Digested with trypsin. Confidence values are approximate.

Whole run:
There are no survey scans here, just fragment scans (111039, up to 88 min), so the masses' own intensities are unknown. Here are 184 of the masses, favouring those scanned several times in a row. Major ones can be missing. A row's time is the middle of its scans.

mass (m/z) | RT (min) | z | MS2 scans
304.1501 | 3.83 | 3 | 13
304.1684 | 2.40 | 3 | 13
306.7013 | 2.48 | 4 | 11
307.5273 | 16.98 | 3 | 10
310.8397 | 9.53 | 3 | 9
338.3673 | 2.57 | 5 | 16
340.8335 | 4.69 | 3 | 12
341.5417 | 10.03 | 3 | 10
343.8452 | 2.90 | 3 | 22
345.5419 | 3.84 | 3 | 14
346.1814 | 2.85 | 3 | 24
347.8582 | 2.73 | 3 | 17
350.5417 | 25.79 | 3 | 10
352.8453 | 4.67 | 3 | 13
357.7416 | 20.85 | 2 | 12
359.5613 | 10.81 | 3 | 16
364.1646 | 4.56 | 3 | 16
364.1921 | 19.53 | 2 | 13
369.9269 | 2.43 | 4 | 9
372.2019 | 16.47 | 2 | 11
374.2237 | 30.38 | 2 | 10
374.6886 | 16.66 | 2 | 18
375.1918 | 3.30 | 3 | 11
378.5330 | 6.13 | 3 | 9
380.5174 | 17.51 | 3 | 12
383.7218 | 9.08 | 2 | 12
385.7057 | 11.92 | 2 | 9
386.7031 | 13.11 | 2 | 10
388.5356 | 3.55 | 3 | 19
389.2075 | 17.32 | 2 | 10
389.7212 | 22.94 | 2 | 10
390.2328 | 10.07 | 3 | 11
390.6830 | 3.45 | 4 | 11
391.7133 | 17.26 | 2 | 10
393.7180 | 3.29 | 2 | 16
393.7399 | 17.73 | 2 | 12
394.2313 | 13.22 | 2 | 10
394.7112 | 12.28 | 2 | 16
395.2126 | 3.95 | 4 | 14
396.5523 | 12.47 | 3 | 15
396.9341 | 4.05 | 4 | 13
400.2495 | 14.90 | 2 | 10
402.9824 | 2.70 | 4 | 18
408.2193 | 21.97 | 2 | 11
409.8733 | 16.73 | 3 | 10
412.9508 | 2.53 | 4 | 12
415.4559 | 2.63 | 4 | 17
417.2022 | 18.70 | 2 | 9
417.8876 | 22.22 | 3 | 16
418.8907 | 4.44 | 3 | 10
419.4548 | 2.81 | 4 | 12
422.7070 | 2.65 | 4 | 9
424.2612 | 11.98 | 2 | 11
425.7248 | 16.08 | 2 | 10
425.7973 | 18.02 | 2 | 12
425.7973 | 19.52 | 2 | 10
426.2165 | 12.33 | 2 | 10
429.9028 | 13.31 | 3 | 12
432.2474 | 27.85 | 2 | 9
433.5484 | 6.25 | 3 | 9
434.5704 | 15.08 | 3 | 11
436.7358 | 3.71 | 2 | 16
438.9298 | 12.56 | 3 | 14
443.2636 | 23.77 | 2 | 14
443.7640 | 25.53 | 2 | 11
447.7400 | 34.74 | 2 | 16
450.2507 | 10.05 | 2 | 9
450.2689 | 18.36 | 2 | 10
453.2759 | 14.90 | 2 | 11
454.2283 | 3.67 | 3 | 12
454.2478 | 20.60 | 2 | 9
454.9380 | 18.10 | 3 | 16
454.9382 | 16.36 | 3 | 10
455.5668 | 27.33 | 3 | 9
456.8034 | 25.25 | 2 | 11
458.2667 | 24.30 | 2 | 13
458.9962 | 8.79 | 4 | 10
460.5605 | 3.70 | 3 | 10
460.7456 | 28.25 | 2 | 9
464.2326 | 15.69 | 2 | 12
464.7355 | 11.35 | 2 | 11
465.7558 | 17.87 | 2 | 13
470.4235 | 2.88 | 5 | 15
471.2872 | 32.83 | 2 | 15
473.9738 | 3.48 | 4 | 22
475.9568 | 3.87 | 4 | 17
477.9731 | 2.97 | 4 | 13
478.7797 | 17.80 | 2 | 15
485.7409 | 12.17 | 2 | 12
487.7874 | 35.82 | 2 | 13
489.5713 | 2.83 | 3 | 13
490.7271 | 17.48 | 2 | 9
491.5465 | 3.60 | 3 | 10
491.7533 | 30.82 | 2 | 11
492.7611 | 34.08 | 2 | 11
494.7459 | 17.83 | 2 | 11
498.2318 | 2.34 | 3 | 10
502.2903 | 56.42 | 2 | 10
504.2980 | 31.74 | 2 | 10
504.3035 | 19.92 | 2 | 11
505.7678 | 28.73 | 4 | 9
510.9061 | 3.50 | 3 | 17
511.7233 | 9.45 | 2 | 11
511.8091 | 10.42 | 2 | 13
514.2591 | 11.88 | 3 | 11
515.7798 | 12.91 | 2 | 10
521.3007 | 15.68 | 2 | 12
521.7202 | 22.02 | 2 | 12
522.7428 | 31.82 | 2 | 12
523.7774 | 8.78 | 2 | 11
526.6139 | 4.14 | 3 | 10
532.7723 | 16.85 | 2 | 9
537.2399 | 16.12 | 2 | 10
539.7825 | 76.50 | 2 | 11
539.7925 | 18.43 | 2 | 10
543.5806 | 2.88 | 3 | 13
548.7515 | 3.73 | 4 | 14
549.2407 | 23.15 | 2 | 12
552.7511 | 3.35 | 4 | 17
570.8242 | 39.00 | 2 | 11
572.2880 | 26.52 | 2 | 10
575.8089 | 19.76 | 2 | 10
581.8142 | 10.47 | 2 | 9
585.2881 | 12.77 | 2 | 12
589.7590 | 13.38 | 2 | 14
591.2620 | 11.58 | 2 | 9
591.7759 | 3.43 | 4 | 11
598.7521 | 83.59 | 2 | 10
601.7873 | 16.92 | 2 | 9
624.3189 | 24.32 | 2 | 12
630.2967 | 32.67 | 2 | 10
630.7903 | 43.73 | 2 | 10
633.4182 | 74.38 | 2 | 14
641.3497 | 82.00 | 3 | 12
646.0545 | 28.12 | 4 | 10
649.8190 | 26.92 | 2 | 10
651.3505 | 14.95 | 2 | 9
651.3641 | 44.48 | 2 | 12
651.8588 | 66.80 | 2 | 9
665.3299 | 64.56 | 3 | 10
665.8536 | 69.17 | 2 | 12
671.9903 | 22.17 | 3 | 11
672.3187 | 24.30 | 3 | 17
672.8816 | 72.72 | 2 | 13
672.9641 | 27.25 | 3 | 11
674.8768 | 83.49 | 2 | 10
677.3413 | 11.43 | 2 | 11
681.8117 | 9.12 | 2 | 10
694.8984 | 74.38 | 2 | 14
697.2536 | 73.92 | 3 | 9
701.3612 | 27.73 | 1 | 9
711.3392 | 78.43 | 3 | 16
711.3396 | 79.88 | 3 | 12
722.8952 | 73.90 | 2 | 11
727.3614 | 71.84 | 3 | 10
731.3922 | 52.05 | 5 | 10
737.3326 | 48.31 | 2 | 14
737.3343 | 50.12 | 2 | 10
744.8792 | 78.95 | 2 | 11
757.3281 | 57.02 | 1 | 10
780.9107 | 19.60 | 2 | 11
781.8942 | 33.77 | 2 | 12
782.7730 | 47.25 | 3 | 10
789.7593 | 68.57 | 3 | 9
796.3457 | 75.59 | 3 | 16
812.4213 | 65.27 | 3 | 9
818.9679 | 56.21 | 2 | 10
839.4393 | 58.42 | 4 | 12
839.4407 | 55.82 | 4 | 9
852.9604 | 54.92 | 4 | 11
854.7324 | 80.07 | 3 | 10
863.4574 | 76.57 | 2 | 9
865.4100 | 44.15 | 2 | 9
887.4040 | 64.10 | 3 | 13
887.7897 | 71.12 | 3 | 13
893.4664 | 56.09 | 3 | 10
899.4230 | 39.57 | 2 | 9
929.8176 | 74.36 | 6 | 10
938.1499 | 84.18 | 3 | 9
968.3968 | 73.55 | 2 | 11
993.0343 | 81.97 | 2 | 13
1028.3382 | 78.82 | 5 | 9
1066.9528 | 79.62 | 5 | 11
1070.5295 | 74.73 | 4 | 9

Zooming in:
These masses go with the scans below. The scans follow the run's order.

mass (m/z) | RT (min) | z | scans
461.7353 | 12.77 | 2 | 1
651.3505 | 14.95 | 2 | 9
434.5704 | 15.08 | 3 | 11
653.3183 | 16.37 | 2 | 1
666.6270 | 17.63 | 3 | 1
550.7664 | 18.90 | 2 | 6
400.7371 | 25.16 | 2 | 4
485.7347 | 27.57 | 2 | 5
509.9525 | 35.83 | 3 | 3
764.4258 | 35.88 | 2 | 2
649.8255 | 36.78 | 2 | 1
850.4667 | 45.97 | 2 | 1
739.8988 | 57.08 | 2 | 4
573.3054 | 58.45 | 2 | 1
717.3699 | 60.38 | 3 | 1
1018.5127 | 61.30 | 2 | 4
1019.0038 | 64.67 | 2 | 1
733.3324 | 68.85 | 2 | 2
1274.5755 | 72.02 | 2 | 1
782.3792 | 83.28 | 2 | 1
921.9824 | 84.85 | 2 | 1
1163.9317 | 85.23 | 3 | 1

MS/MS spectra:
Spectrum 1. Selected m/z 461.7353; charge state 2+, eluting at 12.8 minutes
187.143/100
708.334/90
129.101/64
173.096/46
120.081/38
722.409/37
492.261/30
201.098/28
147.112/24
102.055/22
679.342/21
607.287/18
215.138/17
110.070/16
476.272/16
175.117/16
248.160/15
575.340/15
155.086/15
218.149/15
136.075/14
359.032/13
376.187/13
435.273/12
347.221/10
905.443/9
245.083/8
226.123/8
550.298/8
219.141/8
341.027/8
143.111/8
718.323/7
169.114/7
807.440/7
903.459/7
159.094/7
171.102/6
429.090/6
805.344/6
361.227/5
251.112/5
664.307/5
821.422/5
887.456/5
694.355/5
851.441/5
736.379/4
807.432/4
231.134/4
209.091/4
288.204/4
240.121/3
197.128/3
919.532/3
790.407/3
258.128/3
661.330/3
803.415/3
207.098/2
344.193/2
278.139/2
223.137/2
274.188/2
Ion assignments:
175.117  y1
274.188  y2
361.227  y3
492.261  y4
607.287  y5
708.334  y6
821.422  y7
215.138  b2
344.193  y3-NH3
803.415  y7-H2O
197.128  b2-H2O
187.143  a2
Peptide call: TLTDMSVR [firm]

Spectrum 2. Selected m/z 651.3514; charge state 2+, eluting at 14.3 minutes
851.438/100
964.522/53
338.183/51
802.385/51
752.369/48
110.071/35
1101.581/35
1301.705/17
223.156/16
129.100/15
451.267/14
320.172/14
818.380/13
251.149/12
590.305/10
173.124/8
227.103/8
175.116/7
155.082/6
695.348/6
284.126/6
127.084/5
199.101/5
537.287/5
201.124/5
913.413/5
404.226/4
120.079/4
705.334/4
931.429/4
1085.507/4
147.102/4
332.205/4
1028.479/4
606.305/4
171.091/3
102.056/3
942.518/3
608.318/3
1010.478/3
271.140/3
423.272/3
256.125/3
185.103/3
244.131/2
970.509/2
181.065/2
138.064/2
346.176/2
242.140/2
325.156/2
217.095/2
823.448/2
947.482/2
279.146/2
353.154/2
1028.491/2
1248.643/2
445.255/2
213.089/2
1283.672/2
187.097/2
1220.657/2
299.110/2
Ion assignments:
445.255  y4
608.318  y5
695.348  y6
752.369  y7
851.438  y8
964.522  y9
1101.581  y10
201.124  b2
338.183  b3
451.267  b4
320.172  b3-H2O
423.272  a4
1301.705  prec
223.156  int(IH-CO)
244.131  int(VGS)
251.149  int(IH)
271.140  int(VGN)
110.071  imm(H)
Peptide call: SIHIVGSYVGNR [firm]
Another precursor seems to contribute: ESGPEPDWSAAR, 2+, precursor 651.29. Ions: y4 404.226, y5 590.305, y6 705.334, y7 802.385, y8 931.429, y9 1028.479, y10 1085.507

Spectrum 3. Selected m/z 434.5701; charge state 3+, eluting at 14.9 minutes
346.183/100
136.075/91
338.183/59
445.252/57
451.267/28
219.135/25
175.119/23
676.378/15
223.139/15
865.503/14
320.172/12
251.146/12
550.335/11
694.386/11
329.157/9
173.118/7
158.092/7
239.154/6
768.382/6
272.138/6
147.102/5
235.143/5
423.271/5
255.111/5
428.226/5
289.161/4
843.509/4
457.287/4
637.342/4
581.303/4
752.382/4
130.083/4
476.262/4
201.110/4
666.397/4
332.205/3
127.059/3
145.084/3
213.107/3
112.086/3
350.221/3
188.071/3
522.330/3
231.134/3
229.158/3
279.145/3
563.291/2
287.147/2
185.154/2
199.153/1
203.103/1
Same neutral mass as scan 2, in a different charge state. Shared peaks include that scan's b3, b4 and y4.
Ion assignments:
175.119  y1
289.161  y2
145.084  y2^2+
346.183  y3
445.252  y4
338.183  b3
451.267  b4
550.335  b5
694.386  b7
158.092  y1-NH3
272.138  y2-NH3
329.157  y3-NH3
428.226  y4-NH3
320.172  b3-H2O
676.378  b7-H2O
423.271  a4
666.397  a7
350.221  int(HIV)
112.086  imm(R-NH3)
136.075  imm(Y)
Peptide call: SIHIVGSYVGNR [firm]

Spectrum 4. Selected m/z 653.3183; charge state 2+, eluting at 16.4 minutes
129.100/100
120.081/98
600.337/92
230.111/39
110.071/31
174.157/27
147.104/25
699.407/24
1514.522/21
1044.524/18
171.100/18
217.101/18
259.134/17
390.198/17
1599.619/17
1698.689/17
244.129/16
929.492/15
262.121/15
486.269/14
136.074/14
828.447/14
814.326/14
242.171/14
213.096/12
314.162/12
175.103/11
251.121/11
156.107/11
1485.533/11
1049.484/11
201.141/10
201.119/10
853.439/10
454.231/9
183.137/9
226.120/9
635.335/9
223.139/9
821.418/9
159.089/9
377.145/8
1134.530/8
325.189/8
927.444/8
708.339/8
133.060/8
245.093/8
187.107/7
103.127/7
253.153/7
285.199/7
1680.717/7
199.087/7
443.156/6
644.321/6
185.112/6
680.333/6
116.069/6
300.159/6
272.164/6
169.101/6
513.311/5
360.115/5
Ion assignments:
390.198  y3
600.337  y5
699.407  y6
828.447  y7
929.492  y8
1044.524  y9
262.121  b2
377.145  b3
259.134  y2-NH3
245.093  b2-NH3
360.115  b3-NH3
644.321  prec-H2O^2+
325.189  int(PIN)
454.231  int(PINE)
120.081  imm(F)
Peptide call: FNDTEVPINEK [firm]

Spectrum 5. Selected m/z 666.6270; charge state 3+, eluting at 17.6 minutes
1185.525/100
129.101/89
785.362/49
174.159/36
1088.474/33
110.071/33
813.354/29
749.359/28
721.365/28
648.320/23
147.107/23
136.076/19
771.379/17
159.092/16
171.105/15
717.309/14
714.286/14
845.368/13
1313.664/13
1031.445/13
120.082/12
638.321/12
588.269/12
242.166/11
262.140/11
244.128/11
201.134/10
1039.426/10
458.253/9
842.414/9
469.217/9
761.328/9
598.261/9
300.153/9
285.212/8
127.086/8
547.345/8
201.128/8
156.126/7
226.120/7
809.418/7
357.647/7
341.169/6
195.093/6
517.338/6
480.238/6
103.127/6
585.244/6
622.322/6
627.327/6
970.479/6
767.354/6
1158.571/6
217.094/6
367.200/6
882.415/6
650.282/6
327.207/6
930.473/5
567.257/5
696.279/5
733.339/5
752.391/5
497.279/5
Ion assignments:
262.140  y2
588.269  y4
717.309  y5
845.368  y6
1031.445  y7
1088.474  y8
1185.525  y9
585.244  b5
714.286  b6
357.647  b6^2+
813.354  b7
129.101  y1-H2O
244.128  y2-H2O
696.279  b6-H2O
749.359  b7-CH4SO
785.362  a7
469.217  int(PGWQ)
598.261  int(PGWQE)
761.328  int(PGWQEY)
110.071  imm(H)
136.076  imm(Y)
159.092  imm(W)
Peptide call: HGM[+15.9949]KDEVPGWQEYYDK [firm]

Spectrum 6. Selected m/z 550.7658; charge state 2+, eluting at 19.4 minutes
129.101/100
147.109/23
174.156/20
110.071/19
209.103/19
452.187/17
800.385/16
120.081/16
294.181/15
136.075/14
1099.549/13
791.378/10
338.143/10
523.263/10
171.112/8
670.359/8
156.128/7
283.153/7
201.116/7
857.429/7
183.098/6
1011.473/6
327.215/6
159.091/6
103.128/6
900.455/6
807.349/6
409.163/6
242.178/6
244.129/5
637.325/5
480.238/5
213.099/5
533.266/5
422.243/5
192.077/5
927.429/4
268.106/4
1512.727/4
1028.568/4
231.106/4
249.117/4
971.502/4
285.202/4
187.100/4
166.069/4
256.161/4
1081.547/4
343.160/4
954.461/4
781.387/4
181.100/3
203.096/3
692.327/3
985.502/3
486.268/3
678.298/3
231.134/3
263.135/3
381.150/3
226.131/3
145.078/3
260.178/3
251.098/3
Ion assignments: -
Peptide call: no peptide assigned

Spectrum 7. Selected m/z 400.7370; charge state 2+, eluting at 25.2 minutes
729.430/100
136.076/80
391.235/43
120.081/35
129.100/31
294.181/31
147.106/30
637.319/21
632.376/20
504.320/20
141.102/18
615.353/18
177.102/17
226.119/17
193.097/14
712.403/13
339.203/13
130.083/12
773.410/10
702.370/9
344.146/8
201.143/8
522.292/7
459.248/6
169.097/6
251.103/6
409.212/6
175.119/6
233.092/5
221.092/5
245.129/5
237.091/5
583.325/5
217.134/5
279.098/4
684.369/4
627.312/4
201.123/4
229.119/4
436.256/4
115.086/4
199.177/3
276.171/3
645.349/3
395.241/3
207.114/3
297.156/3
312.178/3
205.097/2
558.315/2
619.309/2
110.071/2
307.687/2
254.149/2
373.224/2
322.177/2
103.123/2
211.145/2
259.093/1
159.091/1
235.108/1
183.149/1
Ion assignments:
294.181  y2
391.235  y3
504.320  y4
632.376  y5
729.430  y6
169.097  b2
297.156  b3
276.171  y2-H2O
373.224  y3-H2O
615.353  y5-NH3
712.403  y6-NH3
141.102  a2
183.149  int(LP-CO)
211.145  int(LP)
217.134  int(PF-CO)
226.119  int(PQ)
245.129  int(PF)
339.203  int(PQL)
436.256  int(PQLP)
583.325  int(PQLPF)
120.081  imm(F)
Peptide call: APQLPFK [firm]
Another precursor seems to contribute: GFGYAGSVFHR, 3+, precursor 399.86. Ions: y1 175.119, b2 205.097, y2 312.178, y3 459.248, y4 558.315, y5 645.349, y6 702.370, y7 773.410

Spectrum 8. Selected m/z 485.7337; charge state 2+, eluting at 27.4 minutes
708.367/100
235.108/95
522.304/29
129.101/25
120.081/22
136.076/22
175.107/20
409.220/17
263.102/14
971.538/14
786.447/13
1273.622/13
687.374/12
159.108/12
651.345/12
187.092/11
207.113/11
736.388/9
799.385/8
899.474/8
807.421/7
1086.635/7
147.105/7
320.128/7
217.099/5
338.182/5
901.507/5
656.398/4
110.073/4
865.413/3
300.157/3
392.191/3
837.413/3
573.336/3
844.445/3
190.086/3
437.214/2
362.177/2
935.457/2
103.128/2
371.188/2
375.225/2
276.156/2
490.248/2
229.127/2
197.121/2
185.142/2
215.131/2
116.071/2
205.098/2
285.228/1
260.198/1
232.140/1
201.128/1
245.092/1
Ion assignments:
338.182  y2
409.220  y3
522.304  y4
651.345  y5
708.367  y6
263.102  b2
320.128  b3
392.191  y3-NH3
245.092  b2-H2O
235.108  a2
205.098  int(FG)
300.157  int(GEI)
120.081  imm(F)
136.076  imm(Y)
Peptide call: DFGEIAYR [firm]
Another precursor seems to contribute: YAVFDVEK, 2+, precursor 485.75. Ions: y2 276.156, y3 375.225, y4 490.248, y6 736.388, y7 807.421

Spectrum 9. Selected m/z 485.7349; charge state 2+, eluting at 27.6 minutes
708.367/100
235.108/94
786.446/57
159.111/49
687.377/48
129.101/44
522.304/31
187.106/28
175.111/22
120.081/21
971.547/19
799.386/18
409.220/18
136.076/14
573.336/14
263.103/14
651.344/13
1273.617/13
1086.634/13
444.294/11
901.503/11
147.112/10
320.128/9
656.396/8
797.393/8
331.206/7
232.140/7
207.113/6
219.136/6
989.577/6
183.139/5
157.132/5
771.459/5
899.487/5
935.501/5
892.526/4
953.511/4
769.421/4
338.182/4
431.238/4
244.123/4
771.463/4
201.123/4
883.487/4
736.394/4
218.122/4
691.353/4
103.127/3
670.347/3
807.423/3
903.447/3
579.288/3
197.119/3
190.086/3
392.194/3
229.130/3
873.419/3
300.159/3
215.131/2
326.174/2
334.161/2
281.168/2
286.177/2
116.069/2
Same precursor as scan 8 and at about the same time. Shared peaks include that scan's b2, y2, y3, y4, y5 and y6.
Ion assignments:
338.182  y2
409.220  y3
522.304  y4
651.344  y5
326.174  y5^2+
708.367  y6
263.103  b2
392.194  y3-NH3
235.108  a2
120.081  imm(F)
136.076  imm(Y)
Peptide call: DFGEIAYR [firm]

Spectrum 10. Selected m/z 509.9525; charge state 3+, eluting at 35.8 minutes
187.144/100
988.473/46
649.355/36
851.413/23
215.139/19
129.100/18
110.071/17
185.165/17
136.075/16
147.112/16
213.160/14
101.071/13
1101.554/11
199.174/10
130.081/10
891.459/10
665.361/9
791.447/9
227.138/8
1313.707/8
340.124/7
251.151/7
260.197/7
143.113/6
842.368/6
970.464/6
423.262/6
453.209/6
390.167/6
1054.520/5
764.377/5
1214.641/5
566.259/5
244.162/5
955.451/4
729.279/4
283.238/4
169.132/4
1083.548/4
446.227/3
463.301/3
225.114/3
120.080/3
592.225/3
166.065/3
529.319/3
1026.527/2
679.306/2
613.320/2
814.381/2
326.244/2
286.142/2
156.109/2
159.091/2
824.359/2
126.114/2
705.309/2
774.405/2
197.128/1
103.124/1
Ion assignments:
147.112  y1
260.197  y2
423.262  y3
649.355  y5
764.377  y6
851.413  y7
988.473  y8
1101.554  y9
1214.641  y10
1313.707  y11
215.139  b2
129.100  y1-H2O
970.464  y8-H2O
1083.548  y9-H2O
197.128  b2-H2O
187.144  a2
185.165  int(LV-CO)
213.160  int(LV)
251.151  int(LH)
326.244  int(LVI)
340.124  int(HSD)
390.167  int(PEY)
453.209  int(LHSD)
463.301  int(VILH)
110.071  imm(H)
136.075  imm(Y)
Peptide call: TLVILHSDPEYLK [firm]

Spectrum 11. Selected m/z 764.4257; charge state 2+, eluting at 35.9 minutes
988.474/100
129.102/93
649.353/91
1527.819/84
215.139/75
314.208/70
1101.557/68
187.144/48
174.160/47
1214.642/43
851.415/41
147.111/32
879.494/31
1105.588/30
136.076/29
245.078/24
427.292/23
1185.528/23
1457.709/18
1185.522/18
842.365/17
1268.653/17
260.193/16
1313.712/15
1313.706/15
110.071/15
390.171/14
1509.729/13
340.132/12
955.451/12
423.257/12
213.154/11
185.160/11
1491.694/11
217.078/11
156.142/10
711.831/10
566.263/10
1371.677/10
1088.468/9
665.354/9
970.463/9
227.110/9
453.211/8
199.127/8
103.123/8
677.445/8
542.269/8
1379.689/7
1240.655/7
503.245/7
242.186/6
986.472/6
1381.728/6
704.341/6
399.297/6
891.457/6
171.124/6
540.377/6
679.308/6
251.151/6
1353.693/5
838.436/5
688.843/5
The same neutral mass as scan 10, at another charge and at about the same time. Recurring here: scan 10's y2, y3, y5, y7, y8, y9, y10 and y11.
Ion assignments:
147.111  y1
260.193  y2
423.257  y3
649.353  y5
851.415  y7
988.474  y8
1101.557  y9
1214.642  y10
1313.712  y11
215.139  b2
314.208  b3
427.292  b4
540.377  b5
879.494  b8
1105.588  b10
1268.653  b11
1381.728  b12
129.102  y1-H2O
242.186  y2-H2O
970.463  y8-H2O
187.144  a2
399.297  a4
1240.655  a11
251.151  int(LH)
453.211  int(LHSD)
110.071  imm(H)
136.076  imm(Y)
Peptide call: TLVILHSDPEYLK [firm]

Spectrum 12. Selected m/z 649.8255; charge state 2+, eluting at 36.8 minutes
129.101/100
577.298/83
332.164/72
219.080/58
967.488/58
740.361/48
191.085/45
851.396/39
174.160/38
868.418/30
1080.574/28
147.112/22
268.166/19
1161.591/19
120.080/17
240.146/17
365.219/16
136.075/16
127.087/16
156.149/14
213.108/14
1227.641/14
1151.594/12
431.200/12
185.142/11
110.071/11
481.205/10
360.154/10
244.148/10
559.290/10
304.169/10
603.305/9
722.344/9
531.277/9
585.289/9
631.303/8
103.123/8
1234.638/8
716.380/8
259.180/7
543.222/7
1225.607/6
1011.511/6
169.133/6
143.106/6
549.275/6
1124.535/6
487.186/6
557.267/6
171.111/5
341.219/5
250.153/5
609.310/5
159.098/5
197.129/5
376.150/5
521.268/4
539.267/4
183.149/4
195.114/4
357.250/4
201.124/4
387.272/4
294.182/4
Ion assignments:
147.112  y1
365.219  y3
577.298  y5
740.361  y6
868.418  y7
967.488  y8
1080.574  y9
219.080  b2
332.164  b3
559.290  b5
129.101  y1-H2O
201.124  y2-NH3
851.396  y7-NH3
268.166  b3-CH4SO
191.085  a2
304.169  a3
341.219  int(LVQ)
360.154  int(PDF)
376.150  int(YPD)
120.080  imm(F)
136.075  imm(Y)
Peptide call: M[+15.9949]ALVQYPDFAK [firm]

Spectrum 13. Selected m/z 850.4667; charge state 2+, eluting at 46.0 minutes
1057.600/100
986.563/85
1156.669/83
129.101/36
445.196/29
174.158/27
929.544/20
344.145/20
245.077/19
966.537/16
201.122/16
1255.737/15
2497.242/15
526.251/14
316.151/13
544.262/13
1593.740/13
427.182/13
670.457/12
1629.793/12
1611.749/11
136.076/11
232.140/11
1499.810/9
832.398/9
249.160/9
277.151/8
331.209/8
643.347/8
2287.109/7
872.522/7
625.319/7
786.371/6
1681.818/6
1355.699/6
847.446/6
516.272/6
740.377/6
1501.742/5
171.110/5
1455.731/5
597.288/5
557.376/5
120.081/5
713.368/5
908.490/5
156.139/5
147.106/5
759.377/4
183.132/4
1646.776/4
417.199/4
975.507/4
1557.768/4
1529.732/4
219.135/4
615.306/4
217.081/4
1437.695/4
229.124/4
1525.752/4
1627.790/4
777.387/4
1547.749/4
Ion assignments:
232.140  y2
331.209  y3
557.376  y5
670.457  y6
872.522  y8
929.544  y9
986.563  y10
1057.600  y11
1156.669  y12
1255.737  y13
1499.810  y15
201.122  b2
316.151  b3
445.196  b4
544.262  b5
427.182  b4-H2O
526.251  b5-H2O
625.319  b6-H2O
417.199  a4
217.081  int(DE-CO)
245.077  int(DE)
344.145  int(VDE)
Peptide call: TVDEVVAGGSDIIIVGR [firm]

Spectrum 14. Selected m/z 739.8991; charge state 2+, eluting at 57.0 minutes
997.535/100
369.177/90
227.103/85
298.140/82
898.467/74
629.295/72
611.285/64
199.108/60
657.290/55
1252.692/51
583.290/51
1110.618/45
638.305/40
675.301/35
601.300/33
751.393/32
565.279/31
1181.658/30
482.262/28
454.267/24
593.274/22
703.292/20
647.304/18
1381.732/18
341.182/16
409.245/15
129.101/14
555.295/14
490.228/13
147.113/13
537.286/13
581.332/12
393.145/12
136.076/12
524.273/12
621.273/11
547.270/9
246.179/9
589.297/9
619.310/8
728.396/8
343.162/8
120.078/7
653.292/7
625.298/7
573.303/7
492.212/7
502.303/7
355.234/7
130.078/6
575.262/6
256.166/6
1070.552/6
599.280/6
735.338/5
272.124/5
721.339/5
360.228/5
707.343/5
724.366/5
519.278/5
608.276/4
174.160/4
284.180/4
Ion assignments:
147.113  y1
246.179  y2
409.245  y3
524.273  y4
751.393  y6
898.467  y7
997.535  y8
1110.618  y9
1181.658  y10
1252.692  y11
1381.732  y12
227.103  b2
298.140  b3
369.177  b4
482.262  b5
581.332  b6
728.396  b7
1070.552  b10
129.101  y1-H2O
199.108  a2
341.182  a4
454.267  a5
256.166  int(AAI)
272.124  int(EAA)
343.162  int(IND)
355.234  int(AAIV)
360.228  int(IVF)
490.228  int(FIND)
492.212  int(NDYV)
120.078  imm(F)
136.076  imm(Y)
Peptide call: PEAAIVFINDYVK [firm]

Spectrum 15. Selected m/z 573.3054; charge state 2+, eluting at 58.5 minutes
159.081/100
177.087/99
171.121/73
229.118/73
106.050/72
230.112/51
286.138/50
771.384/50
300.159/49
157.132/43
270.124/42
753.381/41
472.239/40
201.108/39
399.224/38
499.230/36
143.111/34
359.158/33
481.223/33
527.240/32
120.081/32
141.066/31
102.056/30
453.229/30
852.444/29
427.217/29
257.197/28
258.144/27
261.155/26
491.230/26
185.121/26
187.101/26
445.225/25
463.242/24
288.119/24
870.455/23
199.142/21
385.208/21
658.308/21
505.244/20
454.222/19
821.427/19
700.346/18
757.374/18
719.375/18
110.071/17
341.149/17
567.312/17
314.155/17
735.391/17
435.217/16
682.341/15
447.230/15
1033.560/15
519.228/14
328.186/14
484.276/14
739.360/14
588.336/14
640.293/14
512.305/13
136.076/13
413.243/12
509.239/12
Ion assignments:
106.050  y1
177.087  y2
288.119  b3
359.158  b4
472.239  b5
700.346  b7
771.384  b8
870.455  b9
258.144  y3-H2O
141.066  b2-H2O
567.312  b6-H2O
682.341  b7-H2O
753.381  b8-H2O
852.444  b9-H2O
286.138  int(DAV)
385.208  int(DAVV)
399.224  int(LDAV)
102.056  imm(E)
Peptide call: GTEALLDAVVAS [firm]

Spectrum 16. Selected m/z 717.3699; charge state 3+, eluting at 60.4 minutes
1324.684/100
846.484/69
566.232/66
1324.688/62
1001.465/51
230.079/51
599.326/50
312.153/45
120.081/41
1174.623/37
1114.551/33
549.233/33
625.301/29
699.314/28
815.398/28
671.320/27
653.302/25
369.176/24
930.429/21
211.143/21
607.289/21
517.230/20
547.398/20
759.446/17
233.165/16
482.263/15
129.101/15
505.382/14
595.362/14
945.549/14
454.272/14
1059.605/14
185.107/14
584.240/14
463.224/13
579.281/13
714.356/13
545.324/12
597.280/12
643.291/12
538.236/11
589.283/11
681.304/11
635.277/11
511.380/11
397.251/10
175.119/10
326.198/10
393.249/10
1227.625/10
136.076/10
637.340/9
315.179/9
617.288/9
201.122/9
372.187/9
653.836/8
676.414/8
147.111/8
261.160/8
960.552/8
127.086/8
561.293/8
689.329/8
Ion assignments:
175.119  y1
599.326  y5
714.356  y6
815.398  y7
930.429  y8
1001.465  y9
230.079  b3
Peptide call: DGGLGNVNIPLVADTN[+0.9840]HSLSR [good]

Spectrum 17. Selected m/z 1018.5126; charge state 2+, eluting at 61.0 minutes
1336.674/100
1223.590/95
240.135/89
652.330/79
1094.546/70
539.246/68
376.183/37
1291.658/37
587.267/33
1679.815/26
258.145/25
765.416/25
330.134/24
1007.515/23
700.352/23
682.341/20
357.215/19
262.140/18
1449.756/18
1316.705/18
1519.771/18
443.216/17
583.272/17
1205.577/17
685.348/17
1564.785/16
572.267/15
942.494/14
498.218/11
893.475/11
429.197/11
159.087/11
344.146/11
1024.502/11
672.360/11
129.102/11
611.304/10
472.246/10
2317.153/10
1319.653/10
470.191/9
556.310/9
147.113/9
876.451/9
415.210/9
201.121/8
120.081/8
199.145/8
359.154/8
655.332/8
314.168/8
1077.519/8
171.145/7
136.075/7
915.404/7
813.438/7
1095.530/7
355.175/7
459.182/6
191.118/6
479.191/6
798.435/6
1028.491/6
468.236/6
Ion assignments:
147.113  y1
262.140  y2
376.183  y3
539.246  y4
652.330  y5
765.416  y6
893.475  y7
1007.515  y8
1094.546  y9
1223.590  y10
1336.674  y11
1449.756  y12
1564.785  y13
1679.815  y14
258.145  b3
357.215  b4
587.267  b6
700.352  b7
813.438  b8
129.102  y1-H2O
359.154  y3-NH3
876.451  y7-NH3
1077.519  y9-NH3
1205.577  y10-H2O
1319.653  y11-NH3
240.135  b3-H2O
682.341  b7-H2O
672.360  a7
199.145  int(VV)
314.168  int(VVD)
344.146  int(DDI)
429.197  int(VVDD)
443.216  int(VDDI)
459.182  int(ESNQ)
136.075  imm(Y)
Peptide call: ASVVDDIIESNQILYNDK [firm]

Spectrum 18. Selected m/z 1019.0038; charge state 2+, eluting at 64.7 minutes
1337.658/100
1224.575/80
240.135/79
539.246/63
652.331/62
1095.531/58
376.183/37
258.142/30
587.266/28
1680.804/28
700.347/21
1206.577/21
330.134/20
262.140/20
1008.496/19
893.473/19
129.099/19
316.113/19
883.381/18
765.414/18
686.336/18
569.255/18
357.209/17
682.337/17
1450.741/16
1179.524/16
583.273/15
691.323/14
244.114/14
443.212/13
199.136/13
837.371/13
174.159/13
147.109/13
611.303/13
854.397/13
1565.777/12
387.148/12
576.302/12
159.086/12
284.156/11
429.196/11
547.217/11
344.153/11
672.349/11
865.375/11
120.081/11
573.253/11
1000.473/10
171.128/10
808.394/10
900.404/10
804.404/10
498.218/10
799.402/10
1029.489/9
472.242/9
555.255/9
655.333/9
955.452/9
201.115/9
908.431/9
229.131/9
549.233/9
Compared with scan 17, this peptide measures about 0.98 Da heavier. Shared peaks include that scan's b6, b7, y2, y3, y4, y5, y6 and y7. Shifted by that mass: that scan's y8 to 1008.496, y9 to 1095.531, y10 to 1224.575, y11 to 1337.658, y12 to 1450.741.
Ion assignments:
262.140  y2
376.183  y3
539.246  y4
652.331  y5
765.414  y6
893.473  y7
1008.496  y8
1095.531  y9
1224.575  y10
1337.658  y11
1450.741  y12
1565.777  y13
1680.804  y14
258.142  b3
357.209  b4
472.242  b5
587.266  b6
700.347  b7
240.135  b3-H2O
569.255  b6-H2O
682.337  b7-H2O
429.196  int(VVDD)
443.212  int(VDDI)
Peptide call: ASVVDDIIESN[+0.9840]QILYNDK [firm]

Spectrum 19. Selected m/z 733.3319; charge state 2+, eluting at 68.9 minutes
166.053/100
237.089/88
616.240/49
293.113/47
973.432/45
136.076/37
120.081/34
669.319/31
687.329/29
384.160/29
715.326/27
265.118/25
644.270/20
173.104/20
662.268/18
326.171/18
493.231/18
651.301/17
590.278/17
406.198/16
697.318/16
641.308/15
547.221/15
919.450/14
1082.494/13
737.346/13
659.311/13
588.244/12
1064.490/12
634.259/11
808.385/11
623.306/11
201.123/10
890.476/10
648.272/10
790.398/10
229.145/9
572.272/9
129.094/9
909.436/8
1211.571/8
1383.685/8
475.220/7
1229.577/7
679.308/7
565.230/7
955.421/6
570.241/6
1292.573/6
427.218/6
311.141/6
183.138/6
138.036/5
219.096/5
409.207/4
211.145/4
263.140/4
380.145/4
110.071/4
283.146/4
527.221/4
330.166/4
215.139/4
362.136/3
Ion assignments:
166.053  y1
237.089  y2
384.160  y3
547.221  y4
648.272  y5
973.432  y8
293.113  b2
406.198  b3
493.231  b4
590.278  b5
919.450  b8
1082.494  b9
1229.577  b10
909.436  y8-CH4SO
955.421  y8-H2O
475.220  b4-H2O
572.272  b5-H2O
1064.490  b9-H2O
1211.571  b10-H2O
265.118  a2
201.123  int(LS)
211.145  int(PL)
283.146  int(YF-CO)
311.141  int(YF)
326.171  int(PLD)
330.166  int(ELS)
362.136  int(DTY-H2O)
380.145  int(DTY)
427.218  int(ELSP)
737.346  int(PLDTYF)
120.081  imm(F)
136.076  imm(Y)
Peptide call: YELSPLDTYFAM[+15.9949] [firm]

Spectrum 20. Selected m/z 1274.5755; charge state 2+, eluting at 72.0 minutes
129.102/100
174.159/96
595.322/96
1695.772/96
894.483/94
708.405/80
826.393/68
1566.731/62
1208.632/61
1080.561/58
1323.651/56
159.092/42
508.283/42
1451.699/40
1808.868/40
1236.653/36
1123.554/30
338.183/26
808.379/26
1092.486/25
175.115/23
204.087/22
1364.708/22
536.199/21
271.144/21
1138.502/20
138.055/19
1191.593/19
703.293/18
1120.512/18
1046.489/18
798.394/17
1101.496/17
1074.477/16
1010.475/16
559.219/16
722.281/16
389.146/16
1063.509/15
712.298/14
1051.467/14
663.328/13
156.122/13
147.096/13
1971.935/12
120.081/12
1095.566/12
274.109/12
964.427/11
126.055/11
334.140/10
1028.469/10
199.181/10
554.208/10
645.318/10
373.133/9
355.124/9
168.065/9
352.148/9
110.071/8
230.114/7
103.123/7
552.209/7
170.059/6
Ion assignments:
338.183  y2
508.283  y4
595.322  y5
708.405  y6
894.483  y7
1080.561  y8
1208.632  y9
1323.651  y10
1451.699  y11
1566.731  y12
1695.772  y13
1808.868  y14
1971.935  y15
389.146  b3
1191.593  y9-NH3
1028.469  y16-NH3^2+
559.219  b5-H2O
722.281  b6-H2O
334.140  int(STY-H2O)
352.148  int(STY)
355.124  int(EDQ-H2O)
373.133  int(EDQ)
159.092  imm(W)
Peptide call: WSDSTYIEDQDQWWLSGIYR [firm]

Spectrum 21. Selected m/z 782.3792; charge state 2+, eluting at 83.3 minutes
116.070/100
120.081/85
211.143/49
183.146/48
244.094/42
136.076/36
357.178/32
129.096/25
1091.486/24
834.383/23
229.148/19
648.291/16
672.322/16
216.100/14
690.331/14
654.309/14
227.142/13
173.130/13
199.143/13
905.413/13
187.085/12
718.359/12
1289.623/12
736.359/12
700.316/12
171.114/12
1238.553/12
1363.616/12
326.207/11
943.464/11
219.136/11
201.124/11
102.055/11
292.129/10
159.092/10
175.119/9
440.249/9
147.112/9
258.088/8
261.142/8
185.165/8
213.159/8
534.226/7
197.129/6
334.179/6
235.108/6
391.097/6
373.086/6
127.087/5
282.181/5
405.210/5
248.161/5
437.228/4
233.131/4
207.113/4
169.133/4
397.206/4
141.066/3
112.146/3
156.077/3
Ion assignments:
116.070  y1
326.207  y3
244.094  b2
357.178  b3
648.291  b5
834.383  b6
905.413  b7
1091.486  b9
1238.553  b10
211.143  y2-H2O
216.100  a2
292.129  int(YQ)
102.055  imm(E)
120.081  imm(F)
136.076  imm(Y)
159.092  imm(W)
Peptide call: NEIYQWAGEFPLP [firm]

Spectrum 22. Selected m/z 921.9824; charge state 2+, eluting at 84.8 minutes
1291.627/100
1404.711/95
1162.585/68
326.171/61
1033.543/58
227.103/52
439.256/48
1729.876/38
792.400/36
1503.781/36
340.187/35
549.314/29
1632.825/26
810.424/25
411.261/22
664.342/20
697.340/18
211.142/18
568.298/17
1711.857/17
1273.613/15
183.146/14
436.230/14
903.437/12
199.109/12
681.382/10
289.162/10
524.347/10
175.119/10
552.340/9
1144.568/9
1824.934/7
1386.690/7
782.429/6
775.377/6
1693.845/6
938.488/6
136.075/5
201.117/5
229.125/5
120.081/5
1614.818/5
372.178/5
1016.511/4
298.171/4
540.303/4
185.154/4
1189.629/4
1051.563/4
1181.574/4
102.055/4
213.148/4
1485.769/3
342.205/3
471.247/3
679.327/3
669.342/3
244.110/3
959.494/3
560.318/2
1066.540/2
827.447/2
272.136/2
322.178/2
Ion assignments:
175.119  y1
289.162  y2
436.230  y3
549.314  y4
664.342  y5
792.400  y6
1033.543  y8
1162.585  y9
1291.627  y10
1404.711  y11
1503.781  y12
1632.825  y13
1729.876  y14
211.142  b2
340.187  b3
439.256  b4
552.340  b5
681.382  b6
810.424  b7
1051.563  b9
272.136  y2-NH3
775.377  y6-NH3
903.437  y7-NH3
1016.511  y8-NH3
1144.568  y9-H2O
1273.613  y10-H2O
1386.690  y11-H2O
1485.769  y12-H2O
1614.818  y13-H2O
1711.857  y14-H2O
322.178  b3-H2O
411.261  a4
524.347  a5
782.429  a7
199.109  int(PE-CO)
227.103  int(PE)
326.171  int(PEV)
342.205  int(EVL)
372.178  int(LEE)
471.247  int(EVLE)
568.298  int(PEVLE)
697.340  int(PEVLEE)
102.055  imm(E)
120.081  imm(F)
Peptide call: IPEVLEELQQDLFNR [firm]

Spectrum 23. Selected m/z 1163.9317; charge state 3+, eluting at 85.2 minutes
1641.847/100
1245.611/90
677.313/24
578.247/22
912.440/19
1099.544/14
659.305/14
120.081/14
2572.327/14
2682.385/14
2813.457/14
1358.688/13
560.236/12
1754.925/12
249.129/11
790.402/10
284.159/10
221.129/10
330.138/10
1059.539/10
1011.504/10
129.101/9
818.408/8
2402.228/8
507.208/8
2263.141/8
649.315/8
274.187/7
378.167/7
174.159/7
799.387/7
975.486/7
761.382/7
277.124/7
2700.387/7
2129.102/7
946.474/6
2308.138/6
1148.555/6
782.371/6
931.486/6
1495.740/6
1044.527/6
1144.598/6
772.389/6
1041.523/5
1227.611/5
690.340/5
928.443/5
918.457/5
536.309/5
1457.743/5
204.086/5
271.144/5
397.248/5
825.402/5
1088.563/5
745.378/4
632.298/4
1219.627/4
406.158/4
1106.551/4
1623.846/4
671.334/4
Ion assignments:
536.309  y4
825.402  y7
912.440  y8
1011.504  y9
1148.555  y10
1245.611  y11
1358.688  y12
1457.743  y13
1641.847  y15
1754.925  y16
2129.102  y20
2402.228  y23
2572.327  y25
2700.387  y26
2813.457  y27
378.167  b3
507.208  b4
578.247  b5
677.313  b6
790.402  b7
918.457  b8
975.486  b9
1088.563  b10
129.101  y1-H2O
1227.611  y11-H2O
671.334  y12-NH3^2+
1623.846  y15-H2O
2682.385  y26-H2O
560.236  b5-H2O
659.305  b6-H2O
772.389  b7-H2O
221.129  a2
649.315  a6
284.159  int(PSV)
406.158  int(FEE)
120.081  imm(F)
Peptide call: TFEEAVIQGLASDGGLFIPSVIPHVSSSDLFEK [firm]

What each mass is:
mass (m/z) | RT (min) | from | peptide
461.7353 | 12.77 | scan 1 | TLTDMSVR
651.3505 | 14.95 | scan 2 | SIHIVGSYVGNR
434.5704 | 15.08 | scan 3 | SIHIVGSYVGNR
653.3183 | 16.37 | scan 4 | FNDTEVPINEK
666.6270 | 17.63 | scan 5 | HGM[+15.9949]KDEVPGWQEYYDK
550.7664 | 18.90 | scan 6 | unknown
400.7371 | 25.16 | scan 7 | APQLPFK
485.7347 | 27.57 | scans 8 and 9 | DFGEIAYR
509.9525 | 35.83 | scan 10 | TLVILHSDPEYLK
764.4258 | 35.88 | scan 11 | TLVILHSDPEYLK
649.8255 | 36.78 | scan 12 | M[+15.9949]ALVQYPDFAK
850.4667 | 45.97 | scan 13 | TVDEVVAGGSDIIIVGR
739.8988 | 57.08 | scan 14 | PEAAIVFINDYVK
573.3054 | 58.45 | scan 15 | GTEALLDAVVAS
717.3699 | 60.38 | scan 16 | DGGLGNVNIPLVADTN[+0.9840]HSLSR
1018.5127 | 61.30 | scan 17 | ASVVDDIIESNQILYNDK
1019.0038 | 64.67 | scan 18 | ASVVDDIIESN[+0.9840]QILYNDK
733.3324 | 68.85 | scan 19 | YELSPLDTYFAM[+15.9949]
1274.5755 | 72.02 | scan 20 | WSDSTYIEDQDQWWLSGIYR
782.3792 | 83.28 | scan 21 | NEIYQWAGEFPLP
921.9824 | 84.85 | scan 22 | IPEVLEELQQDLFNR
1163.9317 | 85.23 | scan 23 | TFEEAVIQGLASDGGLFIPSVIPHVSSSDLFEK